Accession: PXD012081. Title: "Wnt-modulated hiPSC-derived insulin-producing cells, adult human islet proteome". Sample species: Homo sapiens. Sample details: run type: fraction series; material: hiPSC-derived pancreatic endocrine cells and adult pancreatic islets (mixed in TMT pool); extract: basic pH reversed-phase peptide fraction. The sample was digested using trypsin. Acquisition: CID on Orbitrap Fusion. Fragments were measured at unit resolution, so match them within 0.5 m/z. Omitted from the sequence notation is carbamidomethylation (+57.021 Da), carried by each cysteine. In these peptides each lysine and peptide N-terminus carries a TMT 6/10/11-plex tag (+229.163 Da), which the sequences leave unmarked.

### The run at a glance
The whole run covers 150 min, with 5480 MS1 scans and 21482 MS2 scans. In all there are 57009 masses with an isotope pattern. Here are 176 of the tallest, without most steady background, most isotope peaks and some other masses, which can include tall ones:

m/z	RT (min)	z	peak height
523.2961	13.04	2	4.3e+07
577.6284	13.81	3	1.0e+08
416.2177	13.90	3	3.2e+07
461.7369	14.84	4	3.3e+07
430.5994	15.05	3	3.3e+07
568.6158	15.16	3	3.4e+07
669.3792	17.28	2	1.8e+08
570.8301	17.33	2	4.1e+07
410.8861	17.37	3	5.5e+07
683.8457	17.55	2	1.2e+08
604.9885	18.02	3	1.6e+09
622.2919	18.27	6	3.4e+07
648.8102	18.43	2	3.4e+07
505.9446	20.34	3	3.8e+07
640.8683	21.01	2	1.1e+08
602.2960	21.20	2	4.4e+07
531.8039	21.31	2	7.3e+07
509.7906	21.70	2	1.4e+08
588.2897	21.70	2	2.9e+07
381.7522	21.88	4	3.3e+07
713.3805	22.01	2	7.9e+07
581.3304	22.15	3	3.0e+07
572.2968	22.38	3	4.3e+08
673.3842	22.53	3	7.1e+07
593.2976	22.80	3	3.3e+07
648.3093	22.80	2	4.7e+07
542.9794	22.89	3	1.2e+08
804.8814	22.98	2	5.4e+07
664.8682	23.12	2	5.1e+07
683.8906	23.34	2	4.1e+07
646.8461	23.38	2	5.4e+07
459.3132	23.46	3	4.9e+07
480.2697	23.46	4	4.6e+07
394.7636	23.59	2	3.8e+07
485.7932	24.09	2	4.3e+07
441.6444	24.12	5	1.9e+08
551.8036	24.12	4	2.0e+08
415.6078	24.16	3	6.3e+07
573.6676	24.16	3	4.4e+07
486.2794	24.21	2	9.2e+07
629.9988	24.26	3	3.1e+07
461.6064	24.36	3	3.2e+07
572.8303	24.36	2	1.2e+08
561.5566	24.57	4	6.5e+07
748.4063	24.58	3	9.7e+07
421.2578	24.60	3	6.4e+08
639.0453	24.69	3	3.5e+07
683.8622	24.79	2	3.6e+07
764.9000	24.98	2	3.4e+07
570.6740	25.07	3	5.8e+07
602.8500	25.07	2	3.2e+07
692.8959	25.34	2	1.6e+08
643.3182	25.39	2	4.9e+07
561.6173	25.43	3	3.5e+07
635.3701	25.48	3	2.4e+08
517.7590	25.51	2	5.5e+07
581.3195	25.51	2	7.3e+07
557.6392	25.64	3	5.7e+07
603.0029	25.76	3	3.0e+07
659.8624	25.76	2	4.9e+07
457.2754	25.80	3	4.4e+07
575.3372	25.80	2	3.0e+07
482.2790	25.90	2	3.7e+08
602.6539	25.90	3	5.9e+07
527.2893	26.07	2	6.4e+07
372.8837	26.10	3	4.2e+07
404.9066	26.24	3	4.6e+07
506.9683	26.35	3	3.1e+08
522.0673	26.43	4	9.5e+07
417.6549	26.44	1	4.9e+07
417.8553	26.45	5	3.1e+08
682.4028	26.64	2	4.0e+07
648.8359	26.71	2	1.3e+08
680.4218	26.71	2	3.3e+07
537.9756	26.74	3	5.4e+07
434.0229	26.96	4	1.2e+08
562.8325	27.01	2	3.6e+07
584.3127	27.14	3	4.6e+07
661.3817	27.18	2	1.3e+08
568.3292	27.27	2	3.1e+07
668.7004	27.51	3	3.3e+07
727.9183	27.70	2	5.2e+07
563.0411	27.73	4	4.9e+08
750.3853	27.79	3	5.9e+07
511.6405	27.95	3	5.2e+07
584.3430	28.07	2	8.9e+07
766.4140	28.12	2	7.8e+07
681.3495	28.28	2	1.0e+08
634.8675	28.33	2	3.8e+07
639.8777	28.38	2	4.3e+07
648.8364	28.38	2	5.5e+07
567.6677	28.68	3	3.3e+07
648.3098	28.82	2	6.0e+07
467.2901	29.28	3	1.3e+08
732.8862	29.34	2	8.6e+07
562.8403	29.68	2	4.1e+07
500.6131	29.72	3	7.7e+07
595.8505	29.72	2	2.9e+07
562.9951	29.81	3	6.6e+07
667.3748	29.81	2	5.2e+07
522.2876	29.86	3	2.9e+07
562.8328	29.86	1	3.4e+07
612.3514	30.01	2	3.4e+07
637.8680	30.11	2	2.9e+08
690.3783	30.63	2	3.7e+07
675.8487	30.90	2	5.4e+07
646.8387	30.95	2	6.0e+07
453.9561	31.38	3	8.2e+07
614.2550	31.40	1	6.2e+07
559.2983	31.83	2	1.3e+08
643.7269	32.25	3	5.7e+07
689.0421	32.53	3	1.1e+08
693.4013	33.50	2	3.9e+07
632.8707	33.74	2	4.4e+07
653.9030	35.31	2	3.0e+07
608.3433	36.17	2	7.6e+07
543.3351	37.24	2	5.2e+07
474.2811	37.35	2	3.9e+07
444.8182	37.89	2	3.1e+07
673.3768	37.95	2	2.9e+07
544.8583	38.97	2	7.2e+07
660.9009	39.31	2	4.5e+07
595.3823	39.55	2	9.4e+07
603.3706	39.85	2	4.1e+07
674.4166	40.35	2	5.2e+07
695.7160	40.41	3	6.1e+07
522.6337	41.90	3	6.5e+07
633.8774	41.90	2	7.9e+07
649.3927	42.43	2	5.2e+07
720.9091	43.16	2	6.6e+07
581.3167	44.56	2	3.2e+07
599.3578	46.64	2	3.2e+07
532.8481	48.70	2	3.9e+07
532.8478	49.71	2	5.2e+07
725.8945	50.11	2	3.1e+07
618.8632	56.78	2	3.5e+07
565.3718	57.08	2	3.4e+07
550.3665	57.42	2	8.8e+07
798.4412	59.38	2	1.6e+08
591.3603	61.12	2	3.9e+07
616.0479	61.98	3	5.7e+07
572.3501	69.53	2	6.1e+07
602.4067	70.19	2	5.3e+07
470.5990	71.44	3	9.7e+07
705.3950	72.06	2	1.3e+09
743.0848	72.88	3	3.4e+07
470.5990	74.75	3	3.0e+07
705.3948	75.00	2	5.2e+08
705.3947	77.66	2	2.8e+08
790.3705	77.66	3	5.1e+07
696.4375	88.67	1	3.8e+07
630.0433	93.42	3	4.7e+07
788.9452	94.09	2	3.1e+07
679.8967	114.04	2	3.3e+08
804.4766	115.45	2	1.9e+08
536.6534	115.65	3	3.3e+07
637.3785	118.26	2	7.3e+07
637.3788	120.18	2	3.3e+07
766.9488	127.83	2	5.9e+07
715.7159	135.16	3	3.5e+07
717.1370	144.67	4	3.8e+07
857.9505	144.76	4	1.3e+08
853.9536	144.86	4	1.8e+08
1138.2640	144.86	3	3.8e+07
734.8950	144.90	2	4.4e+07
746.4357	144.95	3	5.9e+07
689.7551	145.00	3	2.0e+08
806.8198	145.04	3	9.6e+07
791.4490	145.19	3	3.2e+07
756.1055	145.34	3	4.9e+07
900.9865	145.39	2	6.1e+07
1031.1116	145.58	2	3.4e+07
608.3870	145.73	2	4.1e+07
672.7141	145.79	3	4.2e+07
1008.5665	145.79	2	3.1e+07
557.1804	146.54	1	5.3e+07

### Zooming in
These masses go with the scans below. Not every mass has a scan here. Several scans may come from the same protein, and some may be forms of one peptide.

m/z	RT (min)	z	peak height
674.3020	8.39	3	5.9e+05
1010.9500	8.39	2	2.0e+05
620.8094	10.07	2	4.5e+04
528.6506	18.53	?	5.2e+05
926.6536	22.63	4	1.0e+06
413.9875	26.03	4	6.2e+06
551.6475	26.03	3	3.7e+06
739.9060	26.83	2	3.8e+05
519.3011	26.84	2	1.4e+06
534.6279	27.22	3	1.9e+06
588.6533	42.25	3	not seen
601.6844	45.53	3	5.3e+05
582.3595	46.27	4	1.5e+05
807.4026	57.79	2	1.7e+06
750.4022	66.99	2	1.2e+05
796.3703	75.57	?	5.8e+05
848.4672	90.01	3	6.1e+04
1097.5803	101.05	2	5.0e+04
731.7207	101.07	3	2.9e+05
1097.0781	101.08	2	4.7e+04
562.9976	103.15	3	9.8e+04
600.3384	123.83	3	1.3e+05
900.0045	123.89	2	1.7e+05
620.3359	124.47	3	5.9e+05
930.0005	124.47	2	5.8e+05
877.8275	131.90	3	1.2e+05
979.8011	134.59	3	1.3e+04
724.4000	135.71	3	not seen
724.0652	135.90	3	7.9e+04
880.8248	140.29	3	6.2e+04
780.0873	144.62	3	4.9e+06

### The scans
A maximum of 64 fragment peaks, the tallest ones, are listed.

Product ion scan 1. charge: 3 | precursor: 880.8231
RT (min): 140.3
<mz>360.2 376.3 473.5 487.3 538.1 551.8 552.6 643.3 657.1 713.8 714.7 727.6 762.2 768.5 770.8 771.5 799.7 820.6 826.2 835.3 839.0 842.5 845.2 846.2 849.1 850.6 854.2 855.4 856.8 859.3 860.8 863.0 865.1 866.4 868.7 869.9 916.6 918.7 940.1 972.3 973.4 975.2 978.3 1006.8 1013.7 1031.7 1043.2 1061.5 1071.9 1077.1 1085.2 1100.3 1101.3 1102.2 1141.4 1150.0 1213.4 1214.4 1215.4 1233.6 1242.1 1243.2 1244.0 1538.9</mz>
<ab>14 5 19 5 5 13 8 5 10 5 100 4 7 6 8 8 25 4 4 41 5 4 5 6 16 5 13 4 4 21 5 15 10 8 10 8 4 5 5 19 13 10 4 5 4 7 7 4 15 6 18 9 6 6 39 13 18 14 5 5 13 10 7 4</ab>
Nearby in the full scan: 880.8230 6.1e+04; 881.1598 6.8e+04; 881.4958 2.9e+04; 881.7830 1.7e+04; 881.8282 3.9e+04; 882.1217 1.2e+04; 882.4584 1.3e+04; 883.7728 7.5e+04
Fragment ions: y3 360.2; y7 762.2; y9 972.3; y10 1043.2; y11 1100.3; y12 1213.4; y20++ 1150.0; b6++ 551.8; b9++ 714.7; b10++ 770.8; b11++ 799.7; b12++ 835.3; b14++ 940.1; b18++ 1141.4; b20++ 1233.6; y6-H2O or b8++ 657.1; y11 iso1 1101.3; y12 iso1 1214.4
Hits:
1. LSGEKEPLDLGAPISSLDGQR 99%

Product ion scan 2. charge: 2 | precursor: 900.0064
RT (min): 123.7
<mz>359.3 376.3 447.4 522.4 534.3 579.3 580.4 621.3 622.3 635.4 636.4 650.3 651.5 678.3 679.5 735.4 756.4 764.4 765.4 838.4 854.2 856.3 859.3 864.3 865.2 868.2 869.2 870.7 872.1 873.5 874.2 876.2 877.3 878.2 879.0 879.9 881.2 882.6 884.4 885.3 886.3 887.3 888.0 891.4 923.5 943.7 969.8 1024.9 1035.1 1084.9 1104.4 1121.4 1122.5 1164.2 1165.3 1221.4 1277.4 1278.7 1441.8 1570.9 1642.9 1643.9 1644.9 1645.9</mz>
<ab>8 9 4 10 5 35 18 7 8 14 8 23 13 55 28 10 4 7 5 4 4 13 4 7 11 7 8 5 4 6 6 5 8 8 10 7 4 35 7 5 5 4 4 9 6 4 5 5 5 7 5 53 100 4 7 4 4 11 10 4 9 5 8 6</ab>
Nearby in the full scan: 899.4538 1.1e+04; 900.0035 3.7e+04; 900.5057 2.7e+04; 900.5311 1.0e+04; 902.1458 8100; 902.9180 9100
Fragment ions: y1 376.3; y2 447.4; y3 534.3; y4 635.4; y5 764.4; b1 359.3; b2 522.4; b3 579.3; b4 678.3; a4 650.3; b3 iso1 580.4; b4 iso1 679.5
Hits:
1. EYGVPFLETSAK 99%

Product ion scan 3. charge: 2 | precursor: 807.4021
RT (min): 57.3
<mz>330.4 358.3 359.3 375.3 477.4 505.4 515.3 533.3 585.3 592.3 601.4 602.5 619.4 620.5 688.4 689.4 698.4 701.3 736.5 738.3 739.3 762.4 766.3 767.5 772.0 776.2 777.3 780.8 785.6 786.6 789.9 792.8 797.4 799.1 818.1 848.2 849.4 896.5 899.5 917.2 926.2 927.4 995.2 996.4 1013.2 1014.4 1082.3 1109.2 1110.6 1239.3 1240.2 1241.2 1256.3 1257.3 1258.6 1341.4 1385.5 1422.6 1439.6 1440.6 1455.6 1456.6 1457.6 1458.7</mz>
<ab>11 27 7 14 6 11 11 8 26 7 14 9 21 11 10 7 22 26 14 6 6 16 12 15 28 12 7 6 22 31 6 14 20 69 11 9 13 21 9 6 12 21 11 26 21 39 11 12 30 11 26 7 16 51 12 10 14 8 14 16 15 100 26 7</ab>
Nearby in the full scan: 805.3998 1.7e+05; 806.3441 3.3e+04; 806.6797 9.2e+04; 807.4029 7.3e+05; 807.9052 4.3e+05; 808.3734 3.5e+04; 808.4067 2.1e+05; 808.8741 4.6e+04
Fragment ions: y3 375.3; y6 688.4; y7 848.2; b1 358.3; b2 505.4; b3 619.4; b4 766.3; b7 1110.6; b10 1439.6; b6-NH3 996.4; b10-NH3 1422.6; a1 330.4; a2 477.4; a4 738.3; y5 or b3-H2O 601.4; b1 iso1 359.3; b3 iso1 620.5
Hits:
1. QFNFCSPETVR 99%

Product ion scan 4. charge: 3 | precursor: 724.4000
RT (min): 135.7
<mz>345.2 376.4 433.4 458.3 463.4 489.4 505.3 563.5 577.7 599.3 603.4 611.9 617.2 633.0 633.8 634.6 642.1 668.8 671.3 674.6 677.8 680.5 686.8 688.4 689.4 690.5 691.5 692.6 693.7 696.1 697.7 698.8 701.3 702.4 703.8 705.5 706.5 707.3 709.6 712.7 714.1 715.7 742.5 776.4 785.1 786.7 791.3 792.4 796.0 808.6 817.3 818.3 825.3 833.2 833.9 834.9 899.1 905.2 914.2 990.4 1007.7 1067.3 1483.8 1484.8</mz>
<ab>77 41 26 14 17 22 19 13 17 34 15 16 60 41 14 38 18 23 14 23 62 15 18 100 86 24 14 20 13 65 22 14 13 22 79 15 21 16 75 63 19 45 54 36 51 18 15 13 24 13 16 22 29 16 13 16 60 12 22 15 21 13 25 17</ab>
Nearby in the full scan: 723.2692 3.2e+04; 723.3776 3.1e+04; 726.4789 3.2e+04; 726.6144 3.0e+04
Fragment ions: y1 376.4; y2 463.4; y4 688.4; y5 817.3; y9++ 617.2; y12++ 785.1; b3 603.4; b8++ 577.7; b10++ 677.8; b11 1483.8; b11++ 742.5; y4-NH3 671.3; b5 or b12++ 791.3; b11 iso1 1484.8
Hits:
1. IFLSTFQ[+0.9840]SEAEPQSK 55%
2. IFLSTFQSEAEPQSK at M+1 35%

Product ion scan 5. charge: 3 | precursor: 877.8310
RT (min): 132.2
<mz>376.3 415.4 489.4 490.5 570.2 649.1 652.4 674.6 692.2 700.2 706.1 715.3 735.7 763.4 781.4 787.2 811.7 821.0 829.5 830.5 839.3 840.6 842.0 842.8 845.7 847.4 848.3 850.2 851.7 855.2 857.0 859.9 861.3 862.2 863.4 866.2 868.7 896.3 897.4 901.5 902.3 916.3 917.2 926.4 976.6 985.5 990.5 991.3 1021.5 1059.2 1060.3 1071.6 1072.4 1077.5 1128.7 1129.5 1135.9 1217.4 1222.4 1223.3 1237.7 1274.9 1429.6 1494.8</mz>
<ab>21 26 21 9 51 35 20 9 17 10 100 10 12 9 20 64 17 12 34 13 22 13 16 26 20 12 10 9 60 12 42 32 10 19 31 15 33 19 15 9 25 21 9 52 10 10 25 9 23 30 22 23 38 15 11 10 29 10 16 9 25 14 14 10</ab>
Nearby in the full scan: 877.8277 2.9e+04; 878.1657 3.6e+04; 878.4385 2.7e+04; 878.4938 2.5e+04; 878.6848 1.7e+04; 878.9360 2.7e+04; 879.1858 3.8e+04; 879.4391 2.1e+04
Fragment ions: y1 376.3; y2 489.4; y3 652.4; y4 781.4; y5 896.3; y6 1059.2; y7 1222.4; y13++ 902.3; b2 700.2; b3 829.5; b3++ 415.4; b6++ 570.2; b8++ 649.1; b10++ 787.2; b11++ 868.7; b13++ 990.5; b14++ 1072.4; b15++ 1128.7; y4-H2O 763.4; b4 or b12++ 926.4; y2 iso1 490.5; b3 iso1 830.5; y6 iso1 1060.3; y7 iso1 1223.3
Hits:
1. KIEPPDTGLYYDEYLK 90%

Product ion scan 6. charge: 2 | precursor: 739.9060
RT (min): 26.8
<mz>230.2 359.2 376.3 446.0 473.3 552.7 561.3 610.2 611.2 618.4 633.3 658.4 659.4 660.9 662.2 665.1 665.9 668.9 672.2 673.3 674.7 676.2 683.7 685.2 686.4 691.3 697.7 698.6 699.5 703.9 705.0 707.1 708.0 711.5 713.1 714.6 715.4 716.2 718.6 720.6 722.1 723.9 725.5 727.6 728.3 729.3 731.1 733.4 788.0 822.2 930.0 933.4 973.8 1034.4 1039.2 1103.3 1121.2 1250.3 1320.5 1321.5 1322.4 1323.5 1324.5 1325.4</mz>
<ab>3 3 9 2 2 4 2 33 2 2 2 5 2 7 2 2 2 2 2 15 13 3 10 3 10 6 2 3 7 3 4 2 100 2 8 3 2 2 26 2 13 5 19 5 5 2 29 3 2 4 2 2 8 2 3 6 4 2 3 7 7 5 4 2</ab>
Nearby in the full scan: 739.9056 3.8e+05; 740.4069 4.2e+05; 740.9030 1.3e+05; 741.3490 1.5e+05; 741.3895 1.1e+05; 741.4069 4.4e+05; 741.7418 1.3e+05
Fragment ions: y1 376.3; y4 718.6; b4 662.2; y1-NH3 359.2; a5 733.4; prec-H2O++ 731.1
Hits:
1. NM[+15.9949]GNVNLDK 50%
2. none of these 50%

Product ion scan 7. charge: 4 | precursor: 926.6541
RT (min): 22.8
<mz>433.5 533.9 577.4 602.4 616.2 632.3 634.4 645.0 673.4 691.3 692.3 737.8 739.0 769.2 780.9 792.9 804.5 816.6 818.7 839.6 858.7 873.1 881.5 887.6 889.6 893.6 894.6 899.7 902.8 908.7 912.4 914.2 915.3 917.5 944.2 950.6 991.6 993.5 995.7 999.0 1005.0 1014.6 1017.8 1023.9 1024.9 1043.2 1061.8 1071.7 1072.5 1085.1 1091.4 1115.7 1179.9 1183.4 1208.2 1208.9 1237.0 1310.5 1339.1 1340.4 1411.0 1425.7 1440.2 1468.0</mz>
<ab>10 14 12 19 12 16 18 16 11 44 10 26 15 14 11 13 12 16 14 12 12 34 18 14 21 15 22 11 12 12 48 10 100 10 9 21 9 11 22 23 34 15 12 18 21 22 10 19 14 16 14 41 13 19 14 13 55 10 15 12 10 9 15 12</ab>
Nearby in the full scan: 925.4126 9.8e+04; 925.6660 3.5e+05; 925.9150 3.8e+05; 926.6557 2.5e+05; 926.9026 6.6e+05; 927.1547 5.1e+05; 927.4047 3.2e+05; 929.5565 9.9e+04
Fragment ions: y4 577.4; y5 634.4; y6 691.3; y16++ 804.5; y24++ 1115.7; y26++ 1208.9; y27++ 1237.0; y29++ 1339.1; y31++ 1411.0; y33++ 1468.0; b6 632.3; b7 769.2; b14++ 645.0; b16++ 737.8; b30++ 1340.4; b33++ 1425.7; b20-H2O++ 873.1; a10 912.4; b13++ or y5-H2O 616.2; b15++ or y6-H2O 673.4; y25++ or b26-H2O++ 1179.9; y28++ or y14-NH3 1310.5; y6 iso1 692.3
Hits:
1. GGSGGSHGGGSGFGGESGGSYGGGEEASGSGGGYGGGSGK with a sodium ion in place of a proton (+21.982 Da); the site is not settled 90%

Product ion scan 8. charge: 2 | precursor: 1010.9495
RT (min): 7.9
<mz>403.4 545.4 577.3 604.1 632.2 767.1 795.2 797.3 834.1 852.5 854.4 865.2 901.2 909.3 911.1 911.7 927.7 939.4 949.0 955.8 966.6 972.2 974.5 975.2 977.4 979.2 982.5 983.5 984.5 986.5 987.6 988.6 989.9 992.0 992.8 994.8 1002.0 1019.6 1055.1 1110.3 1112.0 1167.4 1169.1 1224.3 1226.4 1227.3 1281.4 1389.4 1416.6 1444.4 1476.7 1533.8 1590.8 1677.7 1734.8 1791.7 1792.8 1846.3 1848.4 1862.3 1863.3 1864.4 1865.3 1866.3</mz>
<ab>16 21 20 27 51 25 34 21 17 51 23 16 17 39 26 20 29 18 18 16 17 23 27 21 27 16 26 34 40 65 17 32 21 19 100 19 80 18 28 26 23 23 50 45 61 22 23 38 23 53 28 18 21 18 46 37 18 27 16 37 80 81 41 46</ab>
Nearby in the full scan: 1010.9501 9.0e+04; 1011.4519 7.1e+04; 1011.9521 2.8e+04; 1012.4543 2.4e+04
Fragment ions: y7 577.3; y9 797.3; y10 854.4; y11 911.1; y13 1055.1; y15 1169.1; y16 1226.4; y17 1389.4; y21 1677.7; y22 1734.8; b5 545.4; b6 632.2; b7 795.2; b8 852.5; b9 909.3; b12 1110.3; b13 1167.4; b14 1224.3; b15 1281.4; b16 1444.4; b8-H2O 834.1; a6 604.1; y19++ or a7 767.1; prec-H2O++ 1002.0; y16 iso1 1227.3
Hits:
1. GGSGGSYGGGGSGGGYGGGSGSR 99%

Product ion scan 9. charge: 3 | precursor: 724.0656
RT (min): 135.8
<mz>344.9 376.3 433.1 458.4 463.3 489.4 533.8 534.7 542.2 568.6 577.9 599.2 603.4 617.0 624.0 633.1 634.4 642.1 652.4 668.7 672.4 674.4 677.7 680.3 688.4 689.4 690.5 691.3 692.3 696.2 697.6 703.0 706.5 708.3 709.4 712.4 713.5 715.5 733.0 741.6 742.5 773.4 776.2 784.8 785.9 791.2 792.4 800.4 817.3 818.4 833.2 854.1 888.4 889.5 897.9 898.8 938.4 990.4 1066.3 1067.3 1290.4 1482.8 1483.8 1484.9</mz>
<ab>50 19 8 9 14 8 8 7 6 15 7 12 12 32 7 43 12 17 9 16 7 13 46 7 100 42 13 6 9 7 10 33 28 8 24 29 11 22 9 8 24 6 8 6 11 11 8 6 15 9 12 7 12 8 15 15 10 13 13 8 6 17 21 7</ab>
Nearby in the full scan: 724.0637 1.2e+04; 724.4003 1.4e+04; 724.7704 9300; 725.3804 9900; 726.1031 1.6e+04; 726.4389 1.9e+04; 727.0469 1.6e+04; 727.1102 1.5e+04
Fragment ions: y1 376.3; y2 463.3; y4 688.4; y4++ 344.9; y6 888.4; y9++ 617.0; b3 603.4; b7++ 533.8; b9++ 642.1; b10++ 677.7; b11 1482.8; b14++ 897.9; y5-NH3 800.4; b4-H2O 672.4; b9-H2O++ 633.1; b11-H2O++ 733.0; y4 iso1 689.4; y6 iso1 889.5
Hits:
1. IFLSTFQSEAEPQSK 99%

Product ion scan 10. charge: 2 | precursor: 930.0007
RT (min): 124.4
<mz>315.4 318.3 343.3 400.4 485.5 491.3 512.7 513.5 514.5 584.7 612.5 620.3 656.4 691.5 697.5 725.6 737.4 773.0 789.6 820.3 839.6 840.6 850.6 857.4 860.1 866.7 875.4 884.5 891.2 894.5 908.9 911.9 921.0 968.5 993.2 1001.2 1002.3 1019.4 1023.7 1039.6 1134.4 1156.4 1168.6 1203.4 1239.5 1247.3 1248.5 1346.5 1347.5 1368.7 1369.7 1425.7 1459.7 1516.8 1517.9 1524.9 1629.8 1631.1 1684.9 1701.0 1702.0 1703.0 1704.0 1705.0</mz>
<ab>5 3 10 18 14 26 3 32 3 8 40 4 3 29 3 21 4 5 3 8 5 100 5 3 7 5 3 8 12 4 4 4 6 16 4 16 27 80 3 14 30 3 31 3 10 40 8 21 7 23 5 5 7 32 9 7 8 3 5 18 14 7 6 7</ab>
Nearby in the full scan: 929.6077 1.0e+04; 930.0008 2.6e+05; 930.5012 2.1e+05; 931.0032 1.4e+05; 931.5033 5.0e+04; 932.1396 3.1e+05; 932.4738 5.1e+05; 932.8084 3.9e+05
Fragment ions: y4 491.3; y5 620.3; y6 691.5; y7 820.3; y8 891.2; y9 1019.4; y10 1134.4; y11 1247.3; y12 1346.5; y13 1459.7; y14 1516.8; b1 343.3; b2 400.4; b3 513.5; b4 612.5; b5 725.6; b6 840.6; b7 968.5; b8 1039.6; b9 1168.6; b10 1239.5; b11 1368.7; b12 1425.7; b13 1524.9; b14 1684.9; y2-NH3 318.3; y9-NH3 1002.3; a1 315.4; a3 485.5; a5 697.5; prec-H2O++ 921.0; b3 iso1 514.5; y11 iso1 1248.5; y12 iso1 1347.5; b11 iso1 1369.7; y14 iso1 1517.9
Hits:
1. LGLVLDQAEAEGVCR 99%

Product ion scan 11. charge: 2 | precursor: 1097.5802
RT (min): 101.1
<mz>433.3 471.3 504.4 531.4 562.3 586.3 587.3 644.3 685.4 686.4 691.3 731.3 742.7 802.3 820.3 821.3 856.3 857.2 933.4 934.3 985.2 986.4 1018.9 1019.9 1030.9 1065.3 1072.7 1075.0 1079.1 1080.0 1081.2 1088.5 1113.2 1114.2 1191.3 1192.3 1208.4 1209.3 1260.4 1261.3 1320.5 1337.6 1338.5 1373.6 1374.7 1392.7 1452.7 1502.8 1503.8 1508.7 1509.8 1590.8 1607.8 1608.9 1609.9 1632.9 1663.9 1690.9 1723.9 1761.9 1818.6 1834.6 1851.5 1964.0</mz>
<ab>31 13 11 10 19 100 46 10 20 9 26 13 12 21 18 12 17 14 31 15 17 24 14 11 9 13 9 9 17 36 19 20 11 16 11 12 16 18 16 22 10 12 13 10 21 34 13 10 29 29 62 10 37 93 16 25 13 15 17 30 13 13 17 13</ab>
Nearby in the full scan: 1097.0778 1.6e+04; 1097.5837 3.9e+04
Fragment ions: y2 433.3; y3 562.3; y4 691.3; y5 820.3; y6 933.4; y8 1208.4; y9 1337.6; y10 1452.7; y11 1509.8; y12 1608.9; y13 1723.9; b2 471.3; b3 586.3; b4 685.4; b7 986.4; b10 1374.7; b11 1503.8; b12 1632.9; b13 1761.9; y5-H2O 802.3; y9-NH3 1320.5; y12-H2O 1590.8; prec-H2O++ 1088.5; b3 iso1 587.3; b4 iso1 686.4; y5 iso1 821.3; y6 iso1 934.3; y12 iso1 1609.9
Hits:
1. LQDVGN[+0.9840]EQFLEEEGK 50%
2. LQDVGNEQFLEEEGK at M+1 35%
3. LQDVGNEQ[+0.9840]FLEEEGK 5%

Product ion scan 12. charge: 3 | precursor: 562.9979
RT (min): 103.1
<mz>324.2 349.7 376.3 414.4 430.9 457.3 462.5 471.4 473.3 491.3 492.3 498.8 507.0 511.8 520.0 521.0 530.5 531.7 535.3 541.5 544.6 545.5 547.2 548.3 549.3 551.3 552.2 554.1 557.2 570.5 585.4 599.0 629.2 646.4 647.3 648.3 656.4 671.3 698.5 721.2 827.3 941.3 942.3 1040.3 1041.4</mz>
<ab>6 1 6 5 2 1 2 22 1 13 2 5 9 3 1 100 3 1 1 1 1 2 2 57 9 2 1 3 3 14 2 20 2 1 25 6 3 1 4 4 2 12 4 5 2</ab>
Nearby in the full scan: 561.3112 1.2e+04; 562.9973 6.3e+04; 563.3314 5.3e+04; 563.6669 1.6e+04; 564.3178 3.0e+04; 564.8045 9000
Fragment ions: y1 376.3; y2 491.3; y3 548.3; y4 647.3; y4++ 324.2; y6++ 430.9; b3 585.4; b4 698.5; b5 827.3; b5++ 414.4; b6 941.3; b7++ 521.0; b8++ 570.5; b9++ 599.0; y3-H2O 530.5; b7-H2O++ 511.8; b6++ or b2 471.4; y2 iso1 492.3; y3 iso1 549.3; y4 iso1 648.3; b6 iso1 942.3
Hits:
1. QLNLENVVGDK 99%

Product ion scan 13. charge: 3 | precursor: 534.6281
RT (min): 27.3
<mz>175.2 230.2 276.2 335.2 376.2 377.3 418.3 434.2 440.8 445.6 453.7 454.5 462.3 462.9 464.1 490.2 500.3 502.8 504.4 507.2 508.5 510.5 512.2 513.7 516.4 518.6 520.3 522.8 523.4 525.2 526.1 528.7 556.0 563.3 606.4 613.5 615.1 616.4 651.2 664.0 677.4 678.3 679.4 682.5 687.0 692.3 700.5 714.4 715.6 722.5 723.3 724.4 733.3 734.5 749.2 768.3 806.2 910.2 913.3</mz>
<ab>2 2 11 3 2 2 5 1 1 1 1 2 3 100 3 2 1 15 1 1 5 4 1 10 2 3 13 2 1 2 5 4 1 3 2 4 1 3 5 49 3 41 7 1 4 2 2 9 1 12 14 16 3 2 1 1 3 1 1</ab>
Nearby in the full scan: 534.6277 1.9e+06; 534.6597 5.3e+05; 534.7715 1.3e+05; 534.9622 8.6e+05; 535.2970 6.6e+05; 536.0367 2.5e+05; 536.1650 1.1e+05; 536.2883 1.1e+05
Fragment ions: y6++ 462.9; y7++ 520.3; y9++ 613.5; b3 563.3; b4 678.3; b9++ 714.4; y3-NH3 616.4; y5-H2O++ 418.3; prec-H2O+++ 528.7; b4 iso1 679.4
Hits:
1. FGEDAGYTKR 99%

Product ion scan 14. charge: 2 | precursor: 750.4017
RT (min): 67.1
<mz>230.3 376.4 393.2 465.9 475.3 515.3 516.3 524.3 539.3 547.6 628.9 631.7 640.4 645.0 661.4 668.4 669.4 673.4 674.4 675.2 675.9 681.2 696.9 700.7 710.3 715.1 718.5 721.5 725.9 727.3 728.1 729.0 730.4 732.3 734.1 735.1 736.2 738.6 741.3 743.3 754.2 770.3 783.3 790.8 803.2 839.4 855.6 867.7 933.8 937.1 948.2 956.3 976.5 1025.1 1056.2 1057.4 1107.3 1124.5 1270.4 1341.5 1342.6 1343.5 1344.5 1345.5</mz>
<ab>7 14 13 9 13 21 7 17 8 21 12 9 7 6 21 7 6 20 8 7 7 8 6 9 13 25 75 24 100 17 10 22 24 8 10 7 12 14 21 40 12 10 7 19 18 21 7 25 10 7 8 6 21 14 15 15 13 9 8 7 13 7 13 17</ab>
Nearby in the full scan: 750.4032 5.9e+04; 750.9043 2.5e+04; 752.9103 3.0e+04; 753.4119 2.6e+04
Fragment ions: y1 376.4; y2 475.3; y4 661.4; y6 976.5; b1 393.2; b2 524.3; b3 710.3; b4 839.4; b7 1124.5; prec-H2O++ 741.3
Hits:
1. YMWEGEVK 99%

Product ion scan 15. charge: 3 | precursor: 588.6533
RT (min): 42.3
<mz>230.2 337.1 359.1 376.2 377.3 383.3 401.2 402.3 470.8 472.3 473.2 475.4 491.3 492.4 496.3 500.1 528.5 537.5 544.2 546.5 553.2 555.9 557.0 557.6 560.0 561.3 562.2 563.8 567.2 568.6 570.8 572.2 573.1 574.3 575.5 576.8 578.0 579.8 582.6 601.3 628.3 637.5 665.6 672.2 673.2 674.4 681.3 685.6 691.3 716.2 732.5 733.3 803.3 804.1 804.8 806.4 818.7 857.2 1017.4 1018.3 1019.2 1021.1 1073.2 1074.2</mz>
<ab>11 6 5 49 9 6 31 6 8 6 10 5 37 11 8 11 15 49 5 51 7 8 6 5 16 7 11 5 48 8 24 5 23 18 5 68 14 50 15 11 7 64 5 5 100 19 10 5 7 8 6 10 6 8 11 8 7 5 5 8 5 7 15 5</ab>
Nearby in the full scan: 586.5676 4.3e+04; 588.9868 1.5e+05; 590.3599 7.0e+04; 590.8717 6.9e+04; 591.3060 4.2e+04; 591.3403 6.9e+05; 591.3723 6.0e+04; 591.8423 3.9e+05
Fragment ions: y1 376.2; y2 491.3; y4 691.3; y5 806.4; y8++ 546.5; b3 560.0; b4 673.2; b8 1073.2; b8++ 537.5; b10++ 637.5; y1-NH3 359.1; y2-H2O 473.2; prec-H2O+++ 582.6; y1 iso1 377.3; y2 iso1 492.4; b4 iso1 674.4; b8 iso1 1074.2
Hits:
1. SNEIPSTDVTDK 99%

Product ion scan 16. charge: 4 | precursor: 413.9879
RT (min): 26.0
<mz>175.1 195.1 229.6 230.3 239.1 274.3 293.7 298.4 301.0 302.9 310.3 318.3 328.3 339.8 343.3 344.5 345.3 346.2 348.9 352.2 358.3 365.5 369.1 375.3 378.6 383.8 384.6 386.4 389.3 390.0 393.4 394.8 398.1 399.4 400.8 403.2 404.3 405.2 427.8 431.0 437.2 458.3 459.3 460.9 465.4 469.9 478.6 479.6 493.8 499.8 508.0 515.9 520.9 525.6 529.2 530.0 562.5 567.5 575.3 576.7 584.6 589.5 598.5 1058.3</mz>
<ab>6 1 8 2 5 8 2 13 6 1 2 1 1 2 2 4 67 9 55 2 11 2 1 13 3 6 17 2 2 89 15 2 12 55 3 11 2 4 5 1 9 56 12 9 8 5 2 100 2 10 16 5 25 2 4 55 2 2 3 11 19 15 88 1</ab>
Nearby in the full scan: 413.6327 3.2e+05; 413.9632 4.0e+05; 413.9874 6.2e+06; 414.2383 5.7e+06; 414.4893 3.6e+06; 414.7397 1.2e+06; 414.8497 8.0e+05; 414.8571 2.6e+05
Fragment ions: y1 175.1; y2 274.3; y3 345.3; y4 458.3; y5++ 298.4; y6++ 348.9; y8++ 469.9; b4++ 358.3; b6++ 479.6; b7++ 530.0; b8++ 598.5; b8+++ 399.4; b9+++ 437.2; y6-H2O++ 339.8; b7-H2O++ 520.9; b8-H2O++ 589.5; y4++ or b2++ 229.6; b10+++ or y8-H2O++ 460.9; y4 iso1 459.3
Hits:
1. AREEIETHIAVR 98%

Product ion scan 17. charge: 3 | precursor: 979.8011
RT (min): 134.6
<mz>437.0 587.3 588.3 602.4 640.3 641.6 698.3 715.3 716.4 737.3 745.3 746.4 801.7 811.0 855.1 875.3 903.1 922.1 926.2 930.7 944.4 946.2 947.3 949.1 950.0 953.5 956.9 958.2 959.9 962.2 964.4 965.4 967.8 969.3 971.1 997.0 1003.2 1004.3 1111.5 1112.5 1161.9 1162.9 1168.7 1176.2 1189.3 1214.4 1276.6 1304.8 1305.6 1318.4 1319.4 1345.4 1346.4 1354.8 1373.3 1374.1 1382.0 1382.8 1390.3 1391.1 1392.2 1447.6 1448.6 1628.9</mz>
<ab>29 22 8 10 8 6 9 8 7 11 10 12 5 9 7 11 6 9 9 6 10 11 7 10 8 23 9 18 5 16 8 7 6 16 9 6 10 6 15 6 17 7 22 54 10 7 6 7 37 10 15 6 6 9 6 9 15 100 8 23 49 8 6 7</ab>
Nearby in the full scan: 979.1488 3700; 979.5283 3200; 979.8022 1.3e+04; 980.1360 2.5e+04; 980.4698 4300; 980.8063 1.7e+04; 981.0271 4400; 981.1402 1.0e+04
Fragment ions: y5 587.3; y12++ 746.4; y15++ 967.8; y19++ 1168.7; y21++ 1276.6; b4 602.4; b5 715.3; b6 875.3; b7 946.2; b8 1003.2; b9 1189.3; b10 1318.4; b11 1447.6; b14++ 926.2; b17++ 1111.5; b18++ 1176.2; b22++ 1382.0; y8-H2O 969.3; y6-H2O or b5-NH3 698.3; y5 iso1 588.3; b7 iso1 947.3; b8 iso1 1004.3; b11 iso1 1448.6
Hits:
1. VGSELCAGWEEQFEVDREPSLDR 99%

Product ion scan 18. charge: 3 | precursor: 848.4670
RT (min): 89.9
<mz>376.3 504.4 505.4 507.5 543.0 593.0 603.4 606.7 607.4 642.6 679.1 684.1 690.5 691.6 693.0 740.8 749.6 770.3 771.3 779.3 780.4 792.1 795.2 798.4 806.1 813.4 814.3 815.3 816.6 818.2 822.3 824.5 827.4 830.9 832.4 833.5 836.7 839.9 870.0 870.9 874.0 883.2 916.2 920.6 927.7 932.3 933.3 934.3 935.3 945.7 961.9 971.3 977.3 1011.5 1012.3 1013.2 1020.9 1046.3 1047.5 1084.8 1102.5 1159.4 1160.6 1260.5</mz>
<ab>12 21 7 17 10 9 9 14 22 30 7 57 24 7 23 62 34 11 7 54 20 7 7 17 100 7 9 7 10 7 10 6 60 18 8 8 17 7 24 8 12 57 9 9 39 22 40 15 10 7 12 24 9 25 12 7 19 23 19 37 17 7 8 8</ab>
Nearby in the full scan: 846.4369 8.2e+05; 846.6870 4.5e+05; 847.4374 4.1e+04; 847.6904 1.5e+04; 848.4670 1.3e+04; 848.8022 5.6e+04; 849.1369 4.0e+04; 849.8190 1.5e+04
Fragment ions: y1 376.3; y2 504.4; y3 603.4; y4 690.5; y6 933.3; y9 1260.5; y14++ 883.2; b5 779.3; b7++ 507.5; b8++ 543.0; b9++ 606.7; b10++ 642.6; b11++ 693.0; b12++ 749.6; b13++ 806.1; b14++ 870.0; b15++ 927.7; b16++ 971.3; b17++ 1020.9; b18++ 1084.8; b11-H2O++ 684.1; b16-H2O++ 961.9; y2 iso1 505.4; y4 iso1 691.6; b5 iso1 780.4; y6 iso1 934.3
Hits:
1. LYSGEPHAQATLLQDSVQK 99%

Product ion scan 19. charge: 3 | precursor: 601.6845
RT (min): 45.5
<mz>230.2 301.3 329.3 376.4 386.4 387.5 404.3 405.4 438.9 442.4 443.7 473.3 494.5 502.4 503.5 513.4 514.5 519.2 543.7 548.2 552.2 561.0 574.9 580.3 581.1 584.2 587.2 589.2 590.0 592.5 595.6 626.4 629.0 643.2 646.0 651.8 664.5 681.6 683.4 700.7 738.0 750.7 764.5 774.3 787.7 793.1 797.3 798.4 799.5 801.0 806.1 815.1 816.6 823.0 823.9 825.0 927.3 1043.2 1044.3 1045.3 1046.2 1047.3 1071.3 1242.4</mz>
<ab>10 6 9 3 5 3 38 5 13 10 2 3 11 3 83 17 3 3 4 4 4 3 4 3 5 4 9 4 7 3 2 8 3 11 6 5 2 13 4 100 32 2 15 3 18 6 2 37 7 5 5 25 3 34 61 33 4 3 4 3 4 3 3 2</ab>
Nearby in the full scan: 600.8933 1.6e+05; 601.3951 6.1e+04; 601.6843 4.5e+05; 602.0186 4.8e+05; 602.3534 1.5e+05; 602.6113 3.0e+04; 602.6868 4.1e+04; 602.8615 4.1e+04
Fragment ions: y3 404.3; y4 519.2; y5++ 438.9; y6++ 503.5; y7++ 561.0; y9++ 646.0; y10++ 681.6; y11++ 738.0; b1 329.3; b2 442.4; b3 513.4; b4 626.4; b5 683.4; b6 798.4; b8++ 643.2; b9++ 700.7; b10++ 764.5; b11++ 815.1; y3-H2O 386.4; y6-H2O++ 494.5; a1 301.3; y3 iso1 405.4; b3 iso1 514.5; b6 iso1 799.5
Hits:
1. VLAIGDEKDQTR 99%

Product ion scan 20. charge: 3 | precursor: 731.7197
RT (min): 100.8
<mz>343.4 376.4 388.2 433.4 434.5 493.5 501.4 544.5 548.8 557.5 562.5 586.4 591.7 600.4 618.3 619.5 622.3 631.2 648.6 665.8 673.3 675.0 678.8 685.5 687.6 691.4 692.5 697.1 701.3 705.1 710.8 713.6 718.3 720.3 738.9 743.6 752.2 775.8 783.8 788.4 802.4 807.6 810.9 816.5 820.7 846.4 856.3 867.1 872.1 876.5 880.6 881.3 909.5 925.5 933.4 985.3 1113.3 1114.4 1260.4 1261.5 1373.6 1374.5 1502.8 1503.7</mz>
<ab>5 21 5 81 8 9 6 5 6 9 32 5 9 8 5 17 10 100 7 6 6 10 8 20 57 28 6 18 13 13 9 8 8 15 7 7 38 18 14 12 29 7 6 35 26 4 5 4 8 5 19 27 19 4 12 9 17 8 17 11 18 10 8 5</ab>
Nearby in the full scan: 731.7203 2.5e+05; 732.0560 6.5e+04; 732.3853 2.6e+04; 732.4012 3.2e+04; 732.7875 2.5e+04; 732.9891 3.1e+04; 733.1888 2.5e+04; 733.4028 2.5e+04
Fragment ions: y1 376.4; y2 433.4; y3 562.5; y4 691.4; y5 820.7; y6 933.4; b1 343.4; b3 586.4; b4 685.5; b6 856.3; b7++ 493.5; b8++ 557.5; b9 1260.4; b9++ 631.2; b10 1373.6; b10++ 687.6; b11 1502.8; b11++ 752.2; b12++ 816.5; b13++ 881.3; b14++ 909.5; y3-H2O 544.5; y4-H2O 673.3; y5-H2O 802.4; b12-H2O++ 807.6; b13-H2O++ 872.1; y2 iso1 434.5; y4 iso1 692.5; b9 iso1 1261.5; b10 iso1 1374.5; b11 iso1 1503.7
Hits:
1. LQDVGNEQFLEEEGK 99%

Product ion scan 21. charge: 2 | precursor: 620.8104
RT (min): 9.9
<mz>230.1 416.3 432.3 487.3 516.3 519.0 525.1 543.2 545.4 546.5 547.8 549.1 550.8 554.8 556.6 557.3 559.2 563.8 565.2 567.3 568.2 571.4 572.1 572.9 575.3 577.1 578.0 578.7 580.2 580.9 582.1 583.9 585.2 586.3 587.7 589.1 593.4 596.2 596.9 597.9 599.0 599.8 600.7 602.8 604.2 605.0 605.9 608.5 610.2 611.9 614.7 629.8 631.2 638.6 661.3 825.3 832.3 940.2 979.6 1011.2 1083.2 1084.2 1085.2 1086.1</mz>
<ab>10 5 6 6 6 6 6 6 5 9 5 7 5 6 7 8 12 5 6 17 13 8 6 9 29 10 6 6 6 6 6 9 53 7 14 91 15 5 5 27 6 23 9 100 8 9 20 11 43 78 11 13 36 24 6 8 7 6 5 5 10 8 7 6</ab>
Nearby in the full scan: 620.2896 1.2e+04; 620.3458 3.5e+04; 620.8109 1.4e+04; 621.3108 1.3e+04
Fragment ions: y6 610.2; b3 516.3; b4 631.2; b7 832.3; b8 979.6; y6-NH3 593.4; prec-H2O++ 611.9
Hits:
1. ASQDGSGFSR 50%
2. none of these 50%

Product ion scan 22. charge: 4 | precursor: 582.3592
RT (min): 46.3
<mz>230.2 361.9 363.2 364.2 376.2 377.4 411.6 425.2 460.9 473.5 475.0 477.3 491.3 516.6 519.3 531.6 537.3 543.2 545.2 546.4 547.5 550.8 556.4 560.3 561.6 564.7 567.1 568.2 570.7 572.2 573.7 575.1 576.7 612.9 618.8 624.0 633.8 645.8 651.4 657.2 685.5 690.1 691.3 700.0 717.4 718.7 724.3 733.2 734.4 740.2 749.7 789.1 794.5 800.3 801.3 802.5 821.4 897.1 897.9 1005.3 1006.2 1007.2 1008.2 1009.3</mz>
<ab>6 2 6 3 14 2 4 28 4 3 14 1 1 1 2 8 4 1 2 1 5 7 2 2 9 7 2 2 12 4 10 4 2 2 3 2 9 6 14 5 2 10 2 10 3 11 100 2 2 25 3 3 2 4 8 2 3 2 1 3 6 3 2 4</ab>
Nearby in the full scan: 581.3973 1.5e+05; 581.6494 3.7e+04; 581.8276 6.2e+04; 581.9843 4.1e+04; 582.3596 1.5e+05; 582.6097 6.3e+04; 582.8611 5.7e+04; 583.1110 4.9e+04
Fragment ions: y1 376.2; y7++ 633.8; y8++ 690.1; y10++ 789.1; b4++ 475.0; b6++ 575.1; b9++ 740.2; b11+++ 651.4; b3++ or y3++ 425.2; y1 iso1 377.4
Hits:
1. YKVVLSSQDKDK 99%

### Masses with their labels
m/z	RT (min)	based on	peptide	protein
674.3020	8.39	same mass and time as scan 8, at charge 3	GGSGGSYGGGGSGGGYGGGSGSR	KRT9 (or a close relative), a contaminant
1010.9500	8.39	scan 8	GGSGGSYGGGGSGGGYGGGSGSR	KRT9 (or a close relative), a contaminant
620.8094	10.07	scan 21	ASQDGSGFSR (uncertain)	ZNF318, if the peptide is right
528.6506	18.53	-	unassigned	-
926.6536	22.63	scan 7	GGSGGSHGGGSGFGGESGGSYGGGEEASGSGGGYGGGSGK plus a sodium ion in place of a proton (+21.982 Da), site not determined	KRT9 (or a close relative), a contaminant
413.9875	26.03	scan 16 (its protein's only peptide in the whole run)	AREEIETHIAVR	MEX3A (rests on one peptide)
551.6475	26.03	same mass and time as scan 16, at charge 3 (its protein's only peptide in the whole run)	AREEIETHIAVR	MEX3A (rests on one peptide)
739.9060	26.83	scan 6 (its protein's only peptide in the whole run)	NM[+15.9949]GNVNLDK (uncertain)	ARHGAP29, if the peptide is right (rests on one peptide)
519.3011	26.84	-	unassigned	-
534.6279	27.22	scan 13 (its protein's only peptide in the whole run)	FGEDAGYTKR	YOD1 (rests on one peptide)
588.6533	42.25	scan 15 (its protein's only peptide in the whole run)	SNEIPSTDVTDK	NTRK2 (rests on one peptide)
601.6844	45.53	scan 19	VLAIGDEKDQTR	GTF3C1
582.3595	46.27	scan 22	YKVVLSSQDKDK	NOMO2 (or a close relative)
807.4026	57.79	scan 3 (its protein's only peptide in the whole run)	QFNFCSPETVR	PNLIP (rests on one peptide)
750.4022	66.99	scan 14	YMWEGEVK	ZNF318
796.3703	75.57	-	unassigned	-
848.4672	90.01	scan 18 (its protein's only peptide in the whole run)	LYSGEPHAQATLLQDSVQK	NACAD (rests on one peptide)
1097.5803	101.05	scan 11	LQDVGN[+0.9840]EQFLEEEGK (uncertain)	THNSL1
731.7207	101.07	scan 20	LQDVGNEQFLEEEGK	THNSL1
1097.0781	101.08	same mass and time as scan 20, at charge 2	LQDVGNEQFLEEEGK	THNSL1
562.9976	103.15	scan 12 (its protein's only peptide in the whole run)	QLNLENVVGDK	ORC4 (rests on one peptide)
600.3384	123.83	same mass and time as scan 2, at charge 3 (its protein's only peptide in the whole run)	EYGVPFLETSAK	RAB37 (rests on one peptide)
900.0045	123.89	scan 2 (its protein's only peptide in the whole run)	EYGVPFLETSAK	RAB37 (rests on one peptide)
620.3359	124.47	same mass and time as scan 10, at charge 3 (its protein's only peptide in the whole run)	LGLVLDQAEAEGVCR	CAPS (rests on one peptide)
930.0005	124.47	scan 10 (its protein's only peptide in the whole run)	LGLVLDQAEAEGVCR	CAPS (rests on one peptide)
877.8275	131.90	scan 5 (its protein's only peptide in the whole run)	KIEPPDTGLYYDEYLK	NUCB2 (rests on one peptide)
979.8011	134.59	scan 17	VGSELCAGWEEQFEVDREPSLDR	GTF3C1
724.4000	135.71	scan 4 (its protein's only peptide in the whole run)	IFLSTFQ[+0.9840]SEAEPQSK (uncertain)	GPR39 (rests on one peptide)
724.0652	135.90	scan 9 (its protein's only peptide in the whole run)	IFLSTFQSEAEPQSK	GPR39 (rests on one peptide)
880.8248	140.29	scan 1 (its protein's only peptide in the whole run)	LSGEKEPLDLGAPISSLDGQR	RGS12 (rests on one peptide)
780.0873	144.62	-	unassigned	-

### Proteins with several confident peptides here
- Scans 7 and 8: 2 peptides of Keratin, type I cytoskeletal 9 (KRT9, P35527), a common contaminant. These scans cover residues 491-513 and 580-619 of its 623 residues.
- Scans 17 and 19: 2 peptides of General transcription factor 3C polypeptide 1 (GTF3C1, Q12789). These scans cover residues 1183-1205 and 1402-1413 of its 2109 residues.